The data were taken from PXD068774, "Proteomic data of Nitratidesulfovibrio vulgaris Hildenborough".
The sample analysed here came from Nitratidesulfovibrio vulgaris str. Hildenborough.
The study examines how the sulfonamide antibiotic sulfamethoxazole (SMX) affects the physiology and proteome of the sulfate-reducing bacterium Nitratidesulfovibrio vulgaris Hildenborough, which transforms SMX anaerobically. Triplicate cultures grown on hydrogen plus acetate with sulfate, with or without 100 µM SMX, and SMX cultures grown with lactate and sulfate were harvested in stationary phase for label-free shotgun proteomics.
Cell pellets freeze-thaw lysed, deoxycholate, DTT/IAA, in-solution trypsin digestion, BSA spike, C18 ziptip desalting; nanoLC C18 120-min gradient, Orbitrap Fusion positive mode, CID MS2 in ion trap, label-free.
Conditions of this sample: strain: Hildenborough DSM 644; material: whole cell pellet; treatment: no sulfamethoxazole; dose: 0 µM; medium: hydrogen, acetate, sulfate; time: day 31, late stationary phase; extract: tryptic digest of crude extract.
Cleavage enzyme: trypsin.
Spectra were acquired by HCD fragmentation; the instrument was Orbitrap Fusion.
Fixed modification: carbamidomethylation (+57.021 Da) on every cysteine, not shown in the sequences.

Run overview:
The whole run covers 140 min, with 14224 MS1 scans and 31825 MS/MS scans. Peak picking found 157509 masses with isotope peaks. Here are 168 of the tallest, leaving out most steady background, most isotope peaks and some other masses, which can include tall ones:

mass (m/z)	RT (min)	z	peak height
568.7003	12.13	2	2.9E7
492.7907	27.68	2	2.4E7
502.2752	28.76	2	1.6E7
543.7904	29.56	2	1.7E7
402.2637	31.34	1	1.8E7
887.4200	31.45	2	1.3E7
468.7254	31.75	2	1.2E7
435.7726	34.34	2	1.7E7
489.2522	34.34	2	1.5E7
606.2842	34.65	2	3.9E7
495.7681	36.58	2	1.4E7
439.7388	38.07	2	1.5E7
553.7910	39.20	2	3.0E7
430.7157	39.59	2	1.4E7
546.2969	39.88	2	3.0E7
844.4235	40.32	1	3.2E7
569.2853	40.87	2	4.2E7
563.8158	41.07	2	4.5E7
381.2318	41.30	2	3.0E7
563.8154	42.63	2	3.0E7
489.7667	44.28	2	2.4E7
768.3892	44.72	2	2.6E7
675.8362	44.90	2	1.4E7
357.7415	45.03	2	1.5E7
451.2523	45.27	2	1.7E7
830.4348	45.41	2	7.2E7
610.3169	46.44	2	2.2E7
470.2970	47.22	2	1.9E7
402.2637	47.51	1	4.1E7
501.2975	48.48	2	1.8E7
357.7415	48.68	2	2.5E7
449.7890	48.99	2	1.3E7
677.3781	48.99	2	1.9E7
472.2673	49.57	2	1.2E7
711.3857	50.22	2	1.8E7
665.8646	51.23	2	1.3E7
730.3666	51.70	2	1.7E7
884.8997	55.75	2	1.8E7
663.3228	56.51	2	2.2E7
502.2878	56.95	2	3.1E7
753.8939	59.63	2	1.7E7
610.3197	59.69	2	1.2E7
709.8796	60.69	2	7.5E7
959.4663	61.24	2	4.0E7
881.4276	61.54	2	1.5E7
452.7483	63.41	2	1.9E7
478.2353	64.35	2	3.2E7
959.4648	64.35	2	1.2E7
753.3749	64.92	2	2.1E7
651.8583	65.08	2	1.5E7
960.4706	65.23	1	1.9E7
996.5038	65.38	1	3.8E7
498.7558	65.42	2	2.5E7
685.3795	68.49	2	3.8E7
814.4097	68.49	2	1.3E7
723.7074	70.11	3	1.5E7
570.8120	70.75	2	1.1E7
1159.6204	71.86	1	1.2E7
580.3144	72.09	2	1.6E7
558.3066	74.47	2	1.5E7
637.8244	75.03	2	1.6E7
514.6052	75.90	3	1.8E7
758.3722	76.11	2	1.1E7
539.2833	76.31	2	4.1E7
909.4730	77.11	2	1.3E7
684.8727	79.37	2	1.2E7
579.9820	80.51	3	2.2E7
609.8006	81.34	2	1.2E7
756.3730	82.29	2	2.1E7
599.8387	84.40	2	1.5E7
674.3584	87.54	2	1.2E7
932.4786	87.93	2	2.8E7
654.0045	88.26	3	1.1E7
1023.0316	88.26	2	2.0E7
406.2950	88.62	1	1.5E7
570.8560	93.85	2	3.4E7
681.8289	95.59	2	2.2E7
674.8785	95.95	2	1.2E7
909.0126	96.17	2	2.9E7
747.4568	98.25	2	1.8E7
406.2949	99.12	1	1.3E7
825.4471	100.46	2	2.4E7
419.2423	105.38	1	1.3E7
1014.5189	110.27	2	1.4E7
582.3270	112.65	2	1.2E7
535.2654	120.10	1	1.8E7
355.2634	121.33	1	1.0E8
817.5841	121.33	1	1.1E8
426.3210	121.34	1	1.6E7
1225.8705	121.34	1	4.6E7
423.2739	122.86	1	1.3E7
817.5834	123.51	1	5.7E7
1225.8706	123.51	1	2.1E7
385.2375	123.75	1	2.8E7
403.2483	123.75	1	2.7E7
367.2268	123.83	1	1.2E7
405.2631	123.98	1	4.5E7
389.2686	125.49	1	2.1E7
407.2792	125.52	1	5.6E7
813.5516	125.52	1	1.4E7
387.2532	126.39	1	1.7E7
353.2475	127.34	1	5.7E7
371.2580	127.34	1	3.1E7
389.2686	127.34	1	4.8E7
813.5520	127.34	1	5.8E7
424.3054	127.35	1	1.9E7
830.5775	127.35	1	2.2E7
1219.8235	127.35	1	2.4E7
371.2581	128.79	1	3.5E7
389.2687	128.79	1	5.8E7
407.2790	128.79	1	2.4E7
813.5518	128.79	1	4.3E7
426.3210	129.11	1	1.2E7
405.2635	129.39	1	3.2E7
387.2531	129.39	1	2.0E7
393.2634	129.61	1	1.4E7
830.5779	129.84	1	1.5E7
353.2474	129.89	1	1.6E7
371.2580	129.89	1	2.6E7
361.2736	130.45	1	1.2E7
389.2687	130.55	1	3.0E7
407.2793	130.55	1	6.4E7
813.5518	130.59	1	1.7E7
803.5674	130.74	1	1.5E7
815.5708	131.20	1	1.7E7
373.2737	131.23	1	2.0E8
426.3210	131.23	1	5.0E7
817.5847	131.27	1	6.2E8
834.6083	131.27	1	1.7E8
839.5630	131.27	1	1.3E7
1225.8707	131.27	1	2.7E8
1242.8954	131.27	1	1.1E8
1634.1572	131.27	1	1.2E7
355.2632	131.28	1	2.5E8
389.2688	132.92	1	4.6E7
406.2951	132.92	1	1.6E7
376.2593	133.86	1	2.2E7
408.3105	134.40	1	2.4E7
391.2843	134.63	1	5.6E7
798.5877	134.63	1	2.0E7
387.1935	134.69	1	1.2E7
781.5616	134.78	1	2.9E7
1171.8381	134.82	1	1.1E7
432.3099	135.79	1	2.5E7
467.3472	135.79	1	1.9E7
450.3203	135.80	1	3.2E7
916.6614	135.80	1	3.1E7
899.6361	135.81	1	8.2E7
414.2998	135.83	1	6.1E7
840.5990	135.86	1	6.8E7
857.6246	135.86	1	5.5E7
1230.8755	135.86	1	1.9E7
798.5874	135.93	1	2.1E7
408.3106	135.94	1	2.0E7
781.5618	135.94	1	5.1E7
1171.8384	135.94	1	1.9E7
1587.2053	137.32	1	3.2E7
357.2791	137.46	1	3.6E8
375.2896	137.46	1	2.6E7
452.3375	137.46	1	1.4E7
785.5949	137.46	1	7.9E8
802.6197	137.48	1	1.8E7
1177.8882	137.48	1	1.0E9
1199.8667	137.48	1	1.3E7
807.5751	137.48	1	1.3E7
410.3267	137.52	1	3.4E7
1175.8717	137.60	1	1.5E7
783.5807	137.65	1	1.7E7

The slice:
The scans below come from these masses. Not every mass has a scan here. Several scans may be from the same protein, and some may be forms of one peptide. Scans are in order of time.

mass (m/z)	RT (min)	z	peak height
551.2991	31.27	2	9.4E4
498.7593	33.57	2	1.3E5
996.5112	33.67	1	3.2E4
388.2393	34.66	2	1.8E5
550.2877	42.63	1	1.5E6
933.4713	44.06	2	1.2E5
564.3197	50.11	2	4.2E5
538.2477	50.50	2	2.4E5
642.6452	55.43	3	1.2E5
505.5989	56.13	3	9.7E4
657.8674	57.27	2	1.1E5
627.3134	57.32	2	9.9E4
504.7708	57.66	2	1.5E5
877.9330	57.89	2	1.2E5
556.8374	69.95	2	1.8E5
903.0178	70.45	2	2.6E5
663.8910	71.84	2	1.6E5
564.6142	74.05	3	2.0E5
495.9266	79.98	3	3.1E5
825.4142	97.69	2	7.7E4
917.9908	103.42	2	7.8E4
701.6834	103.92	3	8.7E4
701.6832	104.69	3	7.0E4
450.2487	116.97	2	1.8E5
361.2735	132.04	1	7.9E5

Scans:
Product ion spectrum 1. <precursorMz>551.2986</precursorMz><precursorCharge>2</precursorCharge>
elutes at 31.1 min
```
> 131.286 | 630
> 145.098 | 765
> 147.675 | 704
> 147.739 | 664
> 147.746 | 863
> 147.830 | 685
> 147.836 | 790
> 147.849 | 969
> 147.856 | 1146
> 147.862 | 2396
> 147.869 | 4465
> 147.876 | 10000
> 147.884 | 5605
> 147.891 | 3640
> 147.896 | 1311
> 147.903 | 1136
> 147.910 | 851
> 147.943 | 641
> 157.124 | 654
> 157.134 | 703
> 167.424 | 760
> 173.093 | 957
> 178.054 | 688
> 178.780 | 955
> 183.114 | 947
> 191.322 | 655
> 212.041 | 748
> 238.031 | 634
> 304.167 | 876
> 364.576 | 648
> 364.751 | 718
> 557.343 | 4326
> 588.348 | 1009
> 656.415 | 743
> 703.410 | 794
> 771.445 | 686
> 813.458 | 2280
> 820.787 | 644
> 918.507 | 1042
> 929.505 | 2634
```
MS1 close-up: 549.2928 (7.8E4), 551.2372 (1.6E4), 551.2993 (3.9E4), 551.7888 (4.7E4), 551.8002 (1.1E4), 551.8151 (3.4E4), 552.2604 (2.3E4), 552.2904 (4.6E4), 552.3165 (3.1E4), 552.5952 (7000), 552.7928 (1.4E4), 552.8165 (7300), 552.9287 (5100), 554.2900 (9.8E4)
Ranking:
1. TAGTDVPATLR | probable
Peak assignments: a2 (145.098) | b2 (173.093) | y5 (557.343) | y6 (656.415) | y7 (771.445) | y9 (929.505)

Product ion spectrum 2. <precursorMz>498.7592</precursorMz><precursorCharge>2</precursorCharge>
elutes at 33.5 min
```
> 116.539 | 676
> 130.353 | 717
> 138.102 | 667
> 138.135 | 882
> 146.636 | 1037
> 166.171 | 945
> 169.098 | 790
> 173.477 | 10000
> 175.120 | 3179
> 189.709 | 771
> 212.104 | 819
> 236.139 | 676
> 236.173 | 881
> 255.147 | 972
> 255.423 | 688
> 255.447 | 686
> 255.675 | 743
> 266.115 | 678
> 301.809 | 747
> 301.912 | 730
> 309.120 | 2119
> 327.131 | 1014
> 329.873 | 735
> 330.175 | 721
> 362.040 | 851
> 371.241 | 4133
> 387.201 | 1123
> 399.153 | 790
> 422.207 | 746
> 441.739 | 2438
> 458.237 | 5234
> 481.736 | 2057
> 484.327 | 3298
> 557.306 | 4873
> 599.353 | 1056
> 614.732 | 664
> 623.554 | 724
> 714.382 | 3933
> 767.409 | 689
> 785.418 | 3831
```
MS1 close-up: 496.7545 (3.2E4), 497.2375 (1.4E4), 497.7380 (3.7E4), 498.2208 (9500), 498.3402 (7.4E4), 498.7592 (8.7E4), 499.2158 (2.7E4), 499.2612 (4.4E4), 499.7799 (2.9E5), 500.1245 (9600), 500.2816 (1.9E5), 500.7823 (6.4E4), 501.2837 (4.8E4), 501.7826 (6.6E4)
Ranking:
1. NPADDLPVR | secure
Peak assignments: y1 (175.120) | b2 (212.104) | a3 (255.147) | b3-17 (266.115) | y3 (371.241) | int(PADD) (399.153) | y8^2 (441.739) | y4 (484.327) | y5 (599.353) | y6 (714.382) | y7-18 (767.409) | y7 (785.418)

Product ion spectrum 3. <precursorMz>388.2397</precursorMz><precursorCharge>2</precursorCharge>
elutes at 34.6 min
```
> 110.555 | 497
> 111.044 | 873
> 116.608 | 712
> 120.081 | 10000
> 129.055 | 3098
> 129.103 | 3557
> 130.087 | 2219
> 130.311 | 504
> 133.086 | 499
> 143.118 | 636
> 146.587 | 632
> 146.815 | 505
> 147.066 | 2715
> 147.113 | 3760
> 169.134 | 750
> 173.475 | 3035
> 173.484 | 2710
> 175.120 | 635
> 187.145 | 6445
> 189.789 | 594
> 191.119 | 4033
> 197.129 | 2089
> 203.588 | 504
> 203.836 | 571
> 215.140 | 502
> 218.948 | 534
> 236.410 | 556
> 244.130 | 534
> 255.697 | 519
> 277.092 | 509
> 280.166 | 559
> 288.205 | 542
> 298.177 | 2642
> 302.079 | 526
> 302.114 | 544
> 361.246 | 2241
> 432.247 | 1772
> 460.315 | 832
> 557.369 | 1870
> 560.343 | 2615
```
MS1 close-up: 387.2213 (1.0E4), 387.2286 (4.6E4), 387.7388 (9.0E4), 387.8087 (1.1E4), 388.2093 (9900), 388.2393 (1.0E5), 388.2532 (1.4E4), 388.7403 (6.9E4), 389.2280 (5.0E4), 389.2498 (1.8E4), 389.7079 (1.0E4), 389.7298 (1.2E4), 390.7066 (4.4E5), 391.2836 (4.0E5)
Ranking:
1. FAPVTIK | favoured
Peak assignments: imm(F) (120.081) | y1-18 (129.103) | y1-17 (130.087) | y1 (147.113) | a2 (191.119) | int(PVT-18) (280.166) | int(PVT) (298.177) | y3 (361.246) | y4 (460.315) | y5 (557.369)

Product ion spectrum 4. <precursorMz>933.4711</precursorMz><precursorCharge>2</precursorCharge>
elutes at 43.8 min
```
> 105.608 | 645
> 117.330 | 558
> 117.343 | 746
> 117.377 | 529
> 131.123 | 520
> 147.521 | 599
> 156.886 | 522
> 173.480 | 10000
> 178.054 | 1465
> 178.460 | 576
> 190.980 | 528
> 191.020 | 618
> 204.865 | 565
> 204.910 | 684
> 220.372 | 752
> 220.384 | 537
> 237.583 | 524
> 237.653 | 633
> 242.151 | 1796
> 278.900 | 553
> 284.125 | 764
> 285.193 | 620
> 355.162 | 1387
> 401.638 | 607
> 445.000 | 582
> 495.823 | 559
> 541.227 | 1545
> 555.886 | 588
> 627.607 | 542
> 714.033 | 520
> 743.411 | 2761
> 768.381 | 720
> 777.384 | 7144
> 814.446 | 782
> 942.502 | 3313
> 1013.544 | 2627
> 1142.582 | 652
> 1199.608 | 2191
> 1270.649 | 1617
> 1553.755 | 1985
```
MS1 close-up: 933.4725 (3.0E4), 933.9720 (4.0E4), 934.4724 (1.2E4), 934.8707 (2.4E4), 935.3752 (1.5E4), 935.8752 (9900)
Ranking:
1. ALGAPGEAGEAGAAPTVAEAR | probable
Peak assignments: b3 (242.151) | int(PGE) (284.125) | int(APGE) (355.162) | int(PGEAGE) (541.227) | y7 (743.411) | y17-18^2 (768.381) | y17^2 (777.384) | y8 (814.446) | y10 (942.502) | y11 (1013.544) | y12 (1142.582) | y13 (1199.608) | y14 (1270.649) | y17 (1553.755)

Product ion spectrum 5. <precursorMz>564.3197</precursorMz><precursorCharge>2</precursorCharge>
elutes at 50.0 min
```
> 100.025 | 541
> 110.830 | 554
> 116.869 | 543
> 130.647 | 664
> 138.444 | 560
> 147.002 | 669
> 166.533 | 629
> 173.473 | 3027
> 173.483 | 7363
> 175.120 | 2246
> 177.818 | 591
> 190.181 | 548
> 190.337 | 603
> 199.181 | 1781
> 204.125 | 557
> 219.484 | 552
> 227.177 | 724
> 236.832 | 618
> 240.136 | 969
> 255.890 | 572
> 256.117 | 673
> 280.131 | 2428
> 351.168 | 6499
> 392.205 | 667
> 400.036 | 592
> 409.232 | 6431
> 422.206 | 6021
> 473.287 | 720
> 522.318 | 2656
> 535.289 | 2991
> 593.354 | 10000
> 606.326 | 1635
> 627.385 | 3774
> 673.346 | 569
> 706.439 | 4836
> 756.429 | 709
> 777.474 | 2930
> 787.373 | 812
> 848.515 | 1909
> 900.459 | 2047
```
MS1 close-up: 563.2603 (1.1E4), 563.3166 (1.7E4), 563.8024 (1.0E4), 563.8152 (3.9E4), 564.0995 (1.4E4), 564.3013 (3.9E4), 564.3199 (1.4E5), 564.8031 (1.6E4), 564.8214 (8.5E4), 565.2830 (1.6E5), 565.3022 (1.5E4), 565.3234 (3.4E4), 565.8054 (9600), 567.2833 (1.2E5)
Ranking:
1. [Gln->pyro-Glu]-QAPAAIALPHR | secure
Peak assignments: y1 (175.120) | int(APA) (240.136) | b3 (280.131) | b4 (351.168) | y3-17 (392.205) | y3 (409.232) | b5 (422.206) | y9^2 (473.287) | y4 (522.318) | b6 (535.289) | y5 (593.354) | b7 (606.326) | y6 (706.439) | y7 (777.474) | y8 (848.515)

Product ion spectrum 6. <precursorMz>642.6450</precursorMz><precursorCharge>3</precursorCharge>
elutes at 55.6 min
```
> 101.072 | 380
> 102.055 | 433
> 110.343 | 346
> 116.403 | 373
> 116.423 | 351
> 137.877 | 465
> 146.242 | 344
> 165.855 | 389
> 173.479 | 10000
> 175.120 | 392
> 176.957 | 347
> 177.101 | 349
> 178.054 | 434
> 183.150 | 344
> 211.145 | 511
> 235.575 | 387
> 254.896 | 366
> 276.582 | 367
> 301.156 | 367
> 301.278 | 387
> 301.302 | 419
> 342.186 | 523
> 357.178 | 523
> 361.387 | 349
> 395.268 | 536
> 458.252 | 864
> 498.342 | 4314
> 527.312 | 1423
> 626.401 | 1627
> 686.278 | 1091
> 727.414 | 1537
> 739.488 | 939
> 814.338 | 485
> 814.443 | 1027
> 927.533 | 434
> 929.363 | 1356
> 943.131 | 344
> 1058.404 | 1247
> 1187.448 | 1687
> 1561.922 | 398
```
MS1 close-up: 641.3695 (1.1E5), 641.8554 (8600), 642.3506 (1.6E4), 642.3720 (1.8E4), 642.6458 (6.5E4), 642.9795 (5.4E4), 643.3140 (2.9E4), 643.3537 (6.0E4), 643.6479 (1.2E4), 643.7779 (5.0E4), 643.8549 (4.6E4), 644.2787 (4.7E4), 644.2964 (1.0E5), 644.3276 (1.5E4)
Ranking:
1. DDRPSDAGDEELQPILR | secure
Peak assignments: imm(Q) (101.072) | imm(E) (102.055) | y1 (175.120) | y4 (498.342) | y5 (626.401) | b6 (686.278) | y6 (739.488) | b8 (814.338) | b9 (929.363) | b10 (1058.404) | b11 (1187.448)
Probably mixed in: LDQLSPLNVER (2+, m/z 642.35): b3 (357.178) | y6 (727.414) | y7 (814.443) | y8 (927.533)

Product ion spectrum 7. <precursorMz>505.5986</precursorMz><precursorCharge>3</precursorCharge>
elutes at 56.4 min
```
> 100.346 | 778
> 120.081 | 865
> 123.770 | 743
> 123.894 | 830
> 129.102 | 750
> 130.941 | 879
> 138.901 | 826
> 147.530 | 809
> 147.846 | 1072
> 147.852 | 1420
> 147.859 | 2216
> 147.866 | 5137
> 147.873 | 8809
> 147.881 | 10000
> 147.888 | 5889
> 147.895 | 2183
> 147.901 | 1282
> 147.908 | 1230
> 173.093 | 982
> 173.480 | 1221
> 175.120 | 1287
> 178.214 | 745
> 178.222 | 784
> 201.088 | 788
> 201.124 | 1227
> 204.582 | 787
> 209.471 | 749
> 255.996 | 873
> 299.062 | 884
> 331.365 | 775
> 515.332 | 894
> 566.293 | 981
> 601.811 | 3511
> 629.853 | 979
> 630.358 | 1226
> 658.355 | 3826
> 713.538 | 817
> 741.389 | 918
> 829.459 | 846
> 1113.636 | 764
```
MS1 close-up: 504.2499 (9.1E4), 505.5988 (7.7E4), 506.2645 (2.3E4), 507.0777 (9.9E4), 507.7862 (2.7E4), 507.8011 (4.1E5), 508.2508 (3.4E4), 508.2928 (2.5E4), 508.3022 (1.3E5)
Ranking:
1. EKVDDVAQDIVQR | favoured
Peak assignments: y1 (175.120) | y4 (515.332) | y5 (630.358) | y6-17 (741.389) | y7 (829.459)

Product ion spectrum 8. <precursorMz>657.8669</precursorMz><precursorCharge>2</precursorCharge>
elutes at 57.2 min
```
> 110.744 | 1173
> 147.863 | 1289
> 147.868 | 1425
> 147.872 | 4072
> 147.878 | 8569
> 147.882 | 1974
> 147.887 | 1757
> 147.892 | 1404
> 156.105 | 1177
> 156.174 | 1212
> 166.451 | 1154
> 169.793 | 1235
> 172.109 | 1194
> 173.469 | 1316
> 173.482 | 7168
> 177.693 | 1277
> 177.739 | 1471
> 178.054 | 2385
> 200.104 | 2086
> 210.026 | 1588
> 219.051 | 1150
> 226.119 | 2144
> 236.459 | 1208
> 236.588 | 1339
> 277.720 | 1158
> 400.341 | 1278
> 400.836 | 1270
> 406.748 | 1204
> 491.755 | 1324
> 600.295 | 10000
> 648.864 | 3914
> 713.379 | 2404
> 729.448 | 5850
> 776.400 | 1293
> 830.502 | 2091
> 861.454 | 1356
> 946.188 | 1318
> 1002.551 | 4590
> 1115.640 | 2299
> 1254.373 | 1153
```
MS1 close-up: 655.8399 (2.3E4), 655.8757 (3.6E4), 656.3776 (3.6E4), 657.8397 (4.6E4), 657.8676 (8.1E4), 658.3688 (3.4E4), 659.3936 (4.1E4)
Ranking:
1. QALGDTPLTASLK | probable
Peak assignments: a2 (172.109) | b2 (200.104) | y8-18^2 (406.748) | parent-18^2 (648.864) | y7 (729.448) | y8 (830.502) | y10 (1002.551) | y11 (1115.640)

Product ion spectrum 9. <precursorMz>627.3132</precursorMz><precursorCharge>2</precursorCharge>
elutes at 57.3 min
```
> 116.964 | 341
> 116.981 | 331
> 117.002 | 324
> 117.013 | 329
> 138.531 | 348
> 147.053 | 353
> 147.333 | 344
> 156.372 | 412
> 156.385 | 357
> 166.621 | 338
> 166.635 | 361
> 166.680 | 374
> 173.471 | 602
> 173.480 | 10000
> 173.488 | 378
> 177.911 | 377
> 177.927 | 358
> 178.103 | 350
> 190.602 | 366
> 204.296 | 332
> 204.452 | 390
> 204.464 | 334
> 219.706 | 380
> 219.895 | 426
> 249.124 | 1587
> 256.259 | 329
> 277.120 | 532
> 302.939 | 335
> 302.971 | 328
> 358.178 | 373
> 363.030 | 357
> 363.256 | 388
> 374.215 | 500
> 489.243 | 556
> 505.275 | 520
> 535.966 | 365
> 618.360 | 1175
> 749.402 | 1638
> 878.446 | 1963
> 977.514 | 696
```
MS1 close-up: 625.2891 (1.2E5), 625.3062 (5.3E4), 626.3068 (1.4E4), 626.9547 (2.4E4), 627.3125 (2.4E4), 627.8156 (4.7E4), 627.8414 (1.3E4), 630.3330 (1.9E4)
Ranking:
1. EFVEMITTQR | secure
Peak assignments: a2 (249.124) | b2 (277.120) | b3-18 (358.178) | y4 (505.275) | y5 (618.360) | y6 (749.402) | y7 (878.446) | y8 (977.514)

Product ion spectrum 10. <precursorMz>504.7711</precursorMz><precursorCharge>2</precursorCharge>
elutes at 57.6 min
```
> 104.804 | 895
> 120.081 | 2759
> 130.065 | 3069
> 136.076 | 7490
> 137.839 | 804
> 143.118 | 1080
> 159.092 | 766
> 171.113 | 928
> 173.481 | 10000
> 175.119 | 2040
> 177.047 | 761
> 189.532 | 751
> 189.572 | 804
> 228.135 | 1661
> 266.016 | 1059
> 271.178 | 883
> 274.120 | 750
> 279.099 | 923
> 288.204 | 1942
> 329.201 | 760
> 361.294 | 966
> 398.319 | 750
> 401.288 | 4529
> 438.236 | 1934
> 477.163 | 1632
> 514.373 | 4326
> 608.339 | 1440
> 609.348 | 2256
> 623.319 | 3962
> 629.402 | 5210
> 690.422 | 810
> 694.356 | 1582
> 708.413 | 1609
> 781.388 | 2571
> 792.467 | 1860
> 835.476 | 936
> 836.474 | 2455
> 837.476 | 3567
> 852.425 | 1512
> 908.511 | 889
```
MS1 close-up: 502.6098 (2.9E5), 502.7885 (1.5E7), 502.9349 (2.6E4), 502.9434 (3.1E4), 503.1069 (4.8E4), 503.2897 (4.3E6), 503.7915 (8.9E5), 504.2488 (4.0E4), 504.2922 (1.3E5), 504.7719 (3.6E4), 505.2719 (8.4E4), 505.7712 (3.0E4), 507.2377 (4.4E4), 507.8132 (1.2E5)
Ranking:
1. ESYDILLR | secure
Peak assignments: imm(Y) (136.076) | y1 (175.119) | y2-17 (271.178) | y2 (288.204) | y3 (401.288) | b4-18 (477.163) | y4 (514.373) | y5 (629.402) | y6 (792.467)

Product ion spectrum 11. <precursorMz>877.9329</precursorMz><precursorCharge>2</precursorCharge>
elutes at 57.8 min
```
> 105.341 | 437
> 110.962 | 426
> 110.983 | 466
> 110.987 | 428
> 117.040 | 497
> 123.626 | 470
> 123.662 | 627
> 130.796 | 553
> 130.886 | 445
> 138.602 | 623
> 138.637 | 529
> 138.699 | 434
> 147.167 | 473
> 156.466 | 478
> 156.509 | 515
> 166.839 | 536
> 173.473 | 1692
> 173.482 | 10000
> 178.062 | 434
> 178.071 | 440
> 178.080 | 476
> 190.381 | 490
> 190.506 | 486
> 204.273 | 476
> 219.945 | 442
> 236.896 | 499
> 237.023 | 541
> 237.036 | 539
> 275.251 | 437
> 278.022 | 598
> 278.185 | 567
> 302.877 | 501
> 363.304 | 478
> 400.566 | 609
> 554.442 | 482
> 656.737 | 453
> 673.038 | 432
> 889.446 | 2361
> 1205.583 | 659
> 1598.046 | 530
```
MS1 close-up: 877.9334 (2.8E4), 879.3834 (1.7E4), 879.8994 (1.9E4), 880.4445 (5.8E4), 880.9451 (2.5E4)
Ranking:
1. TSTFLSASAPPGGFTDAK | uncertain
Peak assignments: y9 (889.446) | y13 (1205.583)

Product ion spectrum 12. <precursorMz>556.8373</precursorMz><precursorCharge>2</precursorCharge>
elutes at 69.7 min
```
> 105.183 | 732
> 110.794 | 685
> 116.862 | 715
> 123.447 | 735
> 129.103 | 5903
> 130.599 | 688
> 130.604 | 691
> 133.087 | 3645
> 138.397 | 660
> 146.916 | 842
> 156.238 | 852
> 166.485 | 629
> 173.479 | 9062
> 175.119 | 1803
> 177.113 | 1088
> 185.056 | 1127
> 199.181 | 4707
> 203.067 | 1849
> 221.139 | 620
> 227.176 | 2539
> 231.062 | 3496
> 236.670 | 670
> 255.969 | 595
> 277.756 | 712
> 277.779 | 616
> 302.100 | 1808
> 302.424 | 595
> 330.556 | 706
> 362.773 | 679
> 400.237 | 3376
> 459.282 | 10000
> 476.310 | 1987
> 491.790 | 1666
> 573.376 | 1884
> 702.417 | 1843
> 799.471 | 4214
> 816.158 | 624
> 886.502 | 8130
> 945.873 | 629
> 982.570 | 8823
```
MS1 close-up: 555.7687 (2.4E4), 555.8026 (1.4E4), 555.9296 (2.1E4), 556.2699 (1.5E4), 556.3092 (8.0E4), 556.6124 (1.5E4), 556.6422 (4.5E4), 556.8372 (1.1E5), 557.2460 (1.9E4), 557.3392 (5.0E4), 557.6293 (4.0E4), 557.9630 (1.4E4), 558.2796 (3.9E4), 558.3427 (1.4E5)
Ranking:
1. LLSPETALLR | secure
Peak assignments: y1 (175.119) | a2 (199.181) | b2 (227.176) | y7^2 (400.237) | y5 (573.376) | y6 (702.417) | y7 (799.471) | y8 (886.502)

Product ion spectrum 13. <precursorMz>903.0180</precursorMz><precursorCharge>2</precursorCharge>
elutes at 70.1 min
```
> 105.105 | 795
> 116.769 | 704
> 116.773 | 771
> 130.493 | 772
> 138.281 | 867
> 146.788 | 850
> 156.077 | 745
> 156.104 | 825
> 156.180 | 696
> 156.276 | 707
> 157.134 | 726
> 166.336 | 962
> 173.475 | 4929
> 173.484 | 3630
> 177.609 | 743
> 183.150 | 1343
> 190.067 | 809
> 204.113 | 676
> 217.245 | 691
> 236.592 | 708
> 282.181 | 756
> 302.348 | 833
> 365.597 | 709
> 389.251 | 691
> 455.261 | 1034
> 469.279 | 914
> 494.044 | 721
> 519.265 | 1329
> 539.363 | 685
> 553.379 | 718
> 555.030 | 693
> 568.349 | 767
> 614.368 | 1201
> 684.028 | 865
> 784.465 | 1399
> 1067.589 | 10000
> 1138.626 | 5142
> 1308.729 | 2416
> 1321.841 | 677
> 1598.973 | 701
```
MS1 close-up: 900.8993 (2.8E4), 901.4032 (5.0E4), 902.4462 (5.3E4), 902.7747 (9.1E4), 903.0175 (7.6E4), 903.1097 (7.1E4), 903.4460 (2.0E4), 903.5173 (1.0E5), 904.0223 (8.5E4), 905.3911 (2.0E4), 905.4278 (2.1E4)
Ranking:
1. VVVAQGLAPADAVPALSAR | probable
Peak assignments: int(LAP) (282.181) | y6 (614.368) | y8 (784.465) | y11 (1067.589) | y12 (1138.626) | y14 (1308.729)

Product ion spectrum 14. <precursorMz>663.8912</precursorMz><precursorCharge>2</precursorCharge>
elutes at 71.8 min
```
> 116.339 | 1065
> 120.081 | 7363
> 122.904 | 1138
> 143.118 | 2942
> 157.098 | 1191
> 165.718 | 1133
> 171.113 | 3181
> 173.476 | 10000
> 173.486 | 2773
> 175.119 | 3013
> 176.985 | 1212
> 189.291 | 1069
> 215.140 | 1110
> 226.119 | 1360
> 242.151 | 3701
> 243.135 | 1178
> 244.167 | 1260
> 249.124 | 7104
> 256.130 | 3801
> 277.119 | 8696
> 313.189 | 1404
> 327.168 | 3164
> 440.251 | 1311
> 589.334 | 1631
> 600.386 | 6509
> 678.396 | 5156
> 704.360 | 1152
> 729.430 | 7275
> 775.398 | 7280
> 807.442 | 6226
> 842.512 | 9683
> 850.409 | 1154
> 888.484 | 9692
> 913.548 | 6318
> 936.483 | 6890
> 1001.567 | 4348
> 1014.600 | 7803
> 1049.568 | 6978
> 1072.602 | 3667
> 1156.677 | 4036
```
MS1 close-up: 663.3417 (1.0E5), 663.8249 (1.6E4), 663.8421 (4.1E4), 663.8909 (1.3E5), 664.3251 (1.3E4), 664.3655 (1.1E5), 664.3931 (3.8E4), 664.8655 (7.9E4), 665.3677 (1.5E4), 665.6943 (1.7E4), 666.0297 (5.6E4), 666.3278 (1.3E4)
Ranking:
1. AVAATALEGAALLR | secure
Peak assignments: a2 (143.118) | b2 (171.113) | y1 (175.119) | b3 (242.151) | b4 (313.189) | y6 (600.386) | y7 (729.430) | y8 (842.512) | y9 (913.548) | y10 (1014.600) | y12 (1156.677)
Probably mixed in: FELEEGYIIGR (2+, m/z 663.34): b2 (277.119) | y6 (678.396) | y7 (807.442) | y8 (936.483) | y9 (1049.568)

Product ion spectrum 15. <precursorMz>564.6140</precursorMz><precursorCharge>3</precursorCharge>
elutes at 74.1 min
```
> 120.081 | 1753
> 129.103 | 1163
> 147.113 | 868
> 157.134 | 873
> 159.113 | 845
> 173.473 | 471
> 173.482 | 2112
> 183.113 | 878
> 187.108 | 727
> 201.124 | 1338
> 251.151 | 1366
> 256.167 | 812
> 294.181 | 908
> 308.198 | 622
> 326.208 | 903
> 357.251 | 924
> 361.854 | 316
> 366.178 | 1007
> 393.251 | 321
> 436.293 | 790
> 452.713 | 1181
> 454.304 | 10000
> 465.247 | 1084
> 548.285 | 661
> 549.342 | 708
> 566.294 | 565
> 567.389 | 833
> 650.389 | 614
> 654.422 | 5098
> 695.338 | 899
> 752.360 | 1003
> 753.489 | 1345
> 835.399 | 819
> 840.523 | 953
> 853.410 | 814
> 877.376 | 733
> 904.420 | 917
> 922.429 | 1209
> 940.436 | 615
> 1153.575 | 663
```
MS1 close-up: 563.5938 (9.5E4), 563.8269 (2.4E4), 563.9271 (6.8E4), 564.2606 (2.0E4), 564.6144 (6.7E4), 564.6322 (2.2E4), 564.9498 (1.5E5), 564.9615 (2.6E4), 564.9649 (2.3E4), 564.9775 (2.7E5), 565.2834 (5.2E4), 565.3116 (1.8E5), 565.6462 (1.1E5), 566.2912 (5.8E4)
Ranking:
1. EVSPHEESFTGVVFK | probable
Peak assignments: imm(F) (120.081) | y1-18 (129.103) | y1 (147.113) | a2 (201.124) | y2 (294.181) | y3 (393.251) | y5 (549.342) | y6 (650.389) | b8-18 (877.376)
Probably mixed in: LHDVTEGTSVSLPPLK (3+, m/z 564.98): b2 (251.151) | y3 (357.251) | b3 (366.178) | y4 (454.304) | b4 (465.247) | b5 (566.294) | y5 (567.389) | y6 (654.422) | b6 (695.338) | b7 (752.360) | y7 (753.489) | y8 (840.523) | b8 (853.410) | b9 (940.436)

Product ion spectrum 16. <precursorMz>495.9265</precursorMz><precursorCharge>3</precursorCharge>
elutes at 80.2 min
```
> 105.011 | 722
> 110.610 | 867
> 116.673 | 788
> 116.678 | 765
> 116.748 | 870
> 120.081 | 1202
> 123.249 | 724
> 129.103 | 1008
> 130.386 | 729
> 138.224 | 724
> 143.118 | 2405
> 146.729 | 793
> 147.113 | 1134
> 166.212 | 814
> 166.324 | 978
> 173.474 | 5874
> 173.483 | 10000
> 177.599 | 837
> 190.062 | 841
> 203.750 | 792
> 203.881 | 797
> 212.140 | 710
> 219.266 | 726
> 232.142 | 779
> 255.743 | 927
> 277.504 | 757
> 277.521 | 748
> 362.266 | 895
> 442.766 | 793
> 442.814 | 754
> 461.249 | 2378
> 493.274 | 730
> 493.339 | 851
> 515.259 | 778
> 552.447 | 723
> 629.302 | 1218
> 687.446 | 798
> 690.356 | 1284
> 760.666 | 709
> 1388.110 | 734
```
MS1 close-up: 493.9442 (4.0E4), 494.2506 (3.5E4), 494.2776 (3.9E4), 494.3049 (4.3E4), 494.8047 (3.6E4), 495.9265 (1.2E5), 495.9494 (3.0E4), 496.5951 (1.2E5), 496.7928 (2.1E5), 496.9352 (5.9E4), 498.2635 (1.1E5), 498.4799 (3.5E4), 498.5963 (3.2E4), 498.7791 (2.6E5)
Ranking: no reliable match

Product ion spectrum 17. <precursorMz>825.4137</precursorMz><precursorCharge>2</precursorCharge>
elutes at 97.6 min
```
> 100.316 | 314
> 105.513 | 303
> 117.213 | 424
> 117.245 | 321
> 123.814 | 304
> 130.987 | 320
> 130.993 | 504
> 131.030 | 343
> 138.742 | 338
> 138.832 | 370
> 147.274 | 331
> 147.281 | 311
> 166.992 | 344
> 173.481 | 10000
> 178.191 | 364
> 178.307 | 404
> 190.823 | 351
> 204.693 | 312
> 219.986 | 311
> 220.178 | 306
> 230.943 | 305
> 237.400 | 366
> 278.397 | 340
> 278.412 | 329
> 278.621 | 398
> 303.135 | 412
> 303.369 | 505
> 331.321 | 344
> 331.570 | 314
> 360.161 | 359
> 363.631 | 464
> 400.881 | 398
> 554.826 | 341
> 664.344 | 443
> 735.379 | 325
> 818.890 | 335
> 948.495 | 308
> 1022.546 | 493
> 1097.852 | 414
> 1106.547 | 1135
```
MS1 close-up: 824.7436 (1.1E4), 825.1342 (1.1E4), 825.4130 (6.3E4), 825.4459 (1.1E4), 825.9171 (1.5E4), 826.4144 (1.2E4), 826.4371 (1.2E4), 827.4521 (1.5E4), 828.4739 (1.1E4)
Ranking:
1. MDLALLEEAGTPFSR | probable
Peak assignments: b3 (360.161) | y6 (664.344) | y7 (735.379) | y10 (1106.547)

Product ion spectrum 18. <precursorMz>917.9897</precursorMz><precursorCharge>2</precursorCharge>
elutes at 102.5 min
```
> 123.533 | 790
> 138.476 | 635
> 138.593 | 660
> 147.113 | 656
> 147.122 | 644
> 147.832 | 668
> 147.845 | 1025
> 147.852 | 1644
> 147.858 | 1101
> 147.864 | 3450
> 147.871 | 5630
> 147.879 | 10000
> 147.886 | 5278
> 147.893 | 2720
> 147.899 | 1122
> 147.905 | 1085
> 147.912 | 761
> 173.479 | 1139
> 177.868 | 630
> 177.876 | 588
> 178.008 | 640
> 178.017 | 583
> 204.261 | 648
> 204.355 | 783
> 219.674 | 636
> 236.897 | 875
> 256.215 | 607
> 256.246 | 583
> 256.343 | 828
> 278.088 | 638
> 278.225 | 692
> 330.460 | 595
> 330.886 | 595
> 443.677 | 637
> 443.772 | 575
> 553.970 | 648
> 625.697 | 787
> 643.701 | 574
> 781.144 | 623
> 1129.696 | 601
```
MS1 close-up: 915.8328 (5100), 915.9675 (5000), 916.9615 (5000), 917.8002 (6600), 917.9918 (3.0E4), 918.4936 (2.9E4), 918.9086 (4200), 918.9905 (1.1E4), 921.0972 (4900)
Ranking: unassigned

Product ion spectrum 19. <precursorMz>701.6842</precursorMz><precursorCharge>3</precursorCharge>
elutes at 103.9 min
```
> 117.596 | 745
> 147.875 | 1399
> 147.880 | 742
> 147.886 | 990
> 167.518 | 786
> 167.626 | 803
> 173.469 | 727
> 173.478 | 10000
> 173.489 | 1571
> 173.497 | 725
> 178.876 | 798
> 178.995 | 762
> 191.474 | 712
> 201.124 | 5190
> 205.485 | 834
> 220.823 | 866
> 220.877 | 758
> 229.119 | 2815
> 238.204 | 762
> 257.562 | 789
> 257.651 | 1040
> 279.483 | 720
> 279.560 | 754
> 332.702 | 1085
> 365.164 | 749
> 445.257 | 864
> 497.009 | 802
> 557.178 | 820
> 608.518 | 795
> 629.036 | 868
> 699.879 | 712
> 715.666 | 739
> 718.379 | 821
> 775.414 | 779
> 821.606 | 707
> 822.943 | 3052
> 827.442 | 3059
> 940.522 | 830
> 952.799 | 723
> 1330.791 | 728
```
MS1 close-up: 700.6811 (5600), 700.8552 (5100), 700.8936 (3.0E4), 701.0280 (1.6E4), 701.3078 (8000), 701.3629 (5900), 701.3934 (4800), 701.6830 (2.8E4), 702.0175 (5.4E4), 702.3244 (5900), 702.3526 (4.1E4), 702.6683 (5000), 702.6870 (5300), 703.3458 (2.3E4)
Ranking:
1. DLDDPLLDEHLGPQADALR | uncertain
Peak assignments: a2 (201.124) | b2 (229.119) | y15^2 (822.943) | y8 (827.442) | y9 (940.522)

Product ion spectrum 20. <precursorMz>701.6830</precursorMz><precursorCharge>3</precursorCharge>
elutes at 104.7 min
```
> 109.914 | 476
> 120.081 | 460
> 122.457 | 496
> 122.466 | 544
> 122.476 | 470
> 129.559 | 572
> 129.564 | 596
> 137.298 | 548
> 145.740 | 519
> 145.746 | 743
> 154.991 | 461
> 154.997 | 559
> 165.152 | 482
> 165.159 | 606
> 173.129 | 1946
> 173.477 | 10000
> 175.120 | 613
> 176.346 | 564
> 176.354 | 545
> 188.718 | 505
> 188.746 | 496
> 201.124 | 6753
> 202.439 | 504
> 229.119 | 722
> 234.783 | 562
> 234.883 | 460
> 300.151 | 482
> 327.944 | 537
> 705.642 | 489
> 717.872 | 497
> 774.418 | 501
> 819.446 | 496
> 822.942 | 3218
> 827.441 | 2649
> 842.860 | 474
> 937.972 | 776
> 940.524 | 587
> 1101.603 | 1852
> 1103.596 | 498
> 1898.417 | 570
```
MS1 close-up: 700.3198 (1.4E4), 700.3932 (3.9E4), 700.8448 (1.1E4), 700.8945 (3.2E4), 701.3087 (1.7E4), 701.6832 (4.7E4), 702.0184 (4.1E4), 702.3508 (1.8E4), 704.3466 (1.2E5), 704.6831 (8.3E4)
Ranking:
1. DLDDPLLDEHLGPQADALR | probable
Peak assignments: y1 (175.120) | a2 (201.124) | b2 (229.119) | y13^2 (717.872) | y14^2 (774.418) | y15^2 (822.942) | y8 (827.441) | y17^2 (937.972) | y9 (940.524)

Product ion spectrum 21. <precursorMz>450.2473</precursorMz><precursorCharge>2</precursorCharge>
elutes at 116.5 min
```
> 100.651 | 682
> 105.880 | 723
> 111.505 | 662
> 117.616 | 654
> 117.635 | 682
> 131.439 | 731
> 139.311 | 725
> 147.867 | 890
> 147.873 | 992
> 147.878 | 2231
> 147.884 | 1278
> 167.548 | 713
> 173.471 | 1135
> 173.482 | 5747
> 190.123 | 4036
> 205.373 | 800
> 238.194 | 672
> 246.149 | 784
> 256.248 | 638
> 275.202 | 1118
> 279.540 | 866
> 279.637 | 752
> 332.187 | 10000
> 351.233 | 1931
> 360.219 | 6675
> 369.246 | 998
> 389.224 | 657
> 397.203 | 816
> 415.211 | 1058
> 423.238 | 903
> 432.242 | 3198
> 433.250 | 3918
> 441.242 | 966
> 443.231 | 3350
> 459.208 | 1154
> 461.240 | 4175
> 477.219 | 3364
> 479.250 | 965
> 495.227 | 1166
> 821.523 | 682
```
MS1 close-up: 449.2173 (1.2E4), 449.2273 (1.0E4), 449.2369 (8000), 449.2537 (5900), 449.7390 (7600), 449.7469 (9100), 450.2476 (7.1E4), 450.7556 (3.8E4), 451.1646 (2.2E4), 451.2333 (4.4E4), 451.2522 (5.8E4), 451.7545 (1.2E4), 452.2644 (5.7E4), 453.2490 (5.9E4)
Ranking: no peptide assigned

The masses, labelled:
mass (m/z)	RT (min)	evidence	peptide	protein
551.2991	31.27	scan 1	TAGTDVPATLR	SAF domain-containing protein (Q72A79)
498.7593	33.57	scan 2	NPADDLPVR	SAF domain-containing protein (Q72A79)
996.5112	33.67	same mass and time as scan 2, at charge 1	NPADDLPVR	SAF domain-containing protein (Q72A79)
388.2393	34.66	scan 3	FAPVTIK (uncertain)	PSP1 C-terminal domain-containing protein (Q72AE0), if the peptide is right
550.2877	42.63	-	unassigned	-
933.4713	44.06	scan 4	ALGAPGEAGEAGAAPTVAEAR	Conserved domain protein (Q72WE4)
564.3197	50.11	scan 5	[Gln->pyro-Glu]-QAPAAIALPHR	PSP1 C-terminal domain-containing protein (Q72AE0)
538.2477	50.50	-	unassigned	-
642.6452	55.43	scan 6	DDRPSDAGDEELQPILR	PSP1 C-terminal domain-containing protein (Q72AE0)
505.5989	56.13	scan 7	EKVDDVAQDIVQR (uncertain)	Conserved domain protein (Q72WE4), if the peptide is right
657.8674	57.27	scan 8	QALGDTPLTASLK	recJ
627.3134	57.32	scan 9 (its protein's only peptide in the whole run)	EFVEMITTQR	flgE (rests on one peptide)
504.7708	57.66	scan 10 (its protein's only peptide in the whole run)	ESYDILLR	Metallo-beta-lactamase family protein (Q729P0) (rests on one peptide)
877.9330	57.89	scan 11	TSTFLSASAPPGGFTDAK (uncertain)	SAF domain-containing protein (Q72A79), if the peptide is right
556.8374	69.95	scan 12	LLSPETALLR	Conserved domain protein (Q72WE4)
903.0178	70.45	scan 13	VVVAQGLAPADAVPALSAR	Conserved domain protein (Q72WE4)
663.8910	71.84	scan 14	AVAATALEGAALLR	Conserved domain protein (Q72WE4)
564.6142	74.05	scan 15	EVSPHEESFTGVVFK	prfC
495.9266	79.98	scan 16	unassigned	-
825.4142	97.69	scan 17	MDLALLEEAGTPFSR	prfC
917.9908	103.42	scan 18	unassigned	-
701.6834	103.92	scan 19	DLDDPLLDEHLGPQADALR (uncertain)	prfC, if the peptide is right
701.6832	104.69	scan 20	DLDDPLLDEHLGPQADALR	prfC
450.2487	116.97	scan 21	unassigned	-
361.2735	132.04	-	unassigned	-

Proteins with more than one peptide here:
- Scans 1 and 2: 2 peptides of SAF domain-containing protein (DVU_2118, Q72A79). These scans cover residues 220-239 of its 272 residues. Scan 11 may belong here too.
- Scans 4, 12, 13 and 14: 4 peptides of Conserved domain protein (DVUA0145, Q72WE4). These scans cover residues 208-217, 255-273, 844-857 and 896-916 of its 1308 residues. Scan 7 may belong here too.
- Scans 5 and 6: 2 peptides of PSP1 C-terminal domain-containing protein (DVU_2057, Q72AE0). These scans cover residues 49-65 and 446-456 of its 487 residues. Scan 3 may belong here too.
- Scans 15, 17 and 20: 3 peptides of Peptide chain release factor 3 (prfC, Q726J1). These scans cover residues 208-241 and 286-300 of its 529 residues. Scan 19 may belong here too.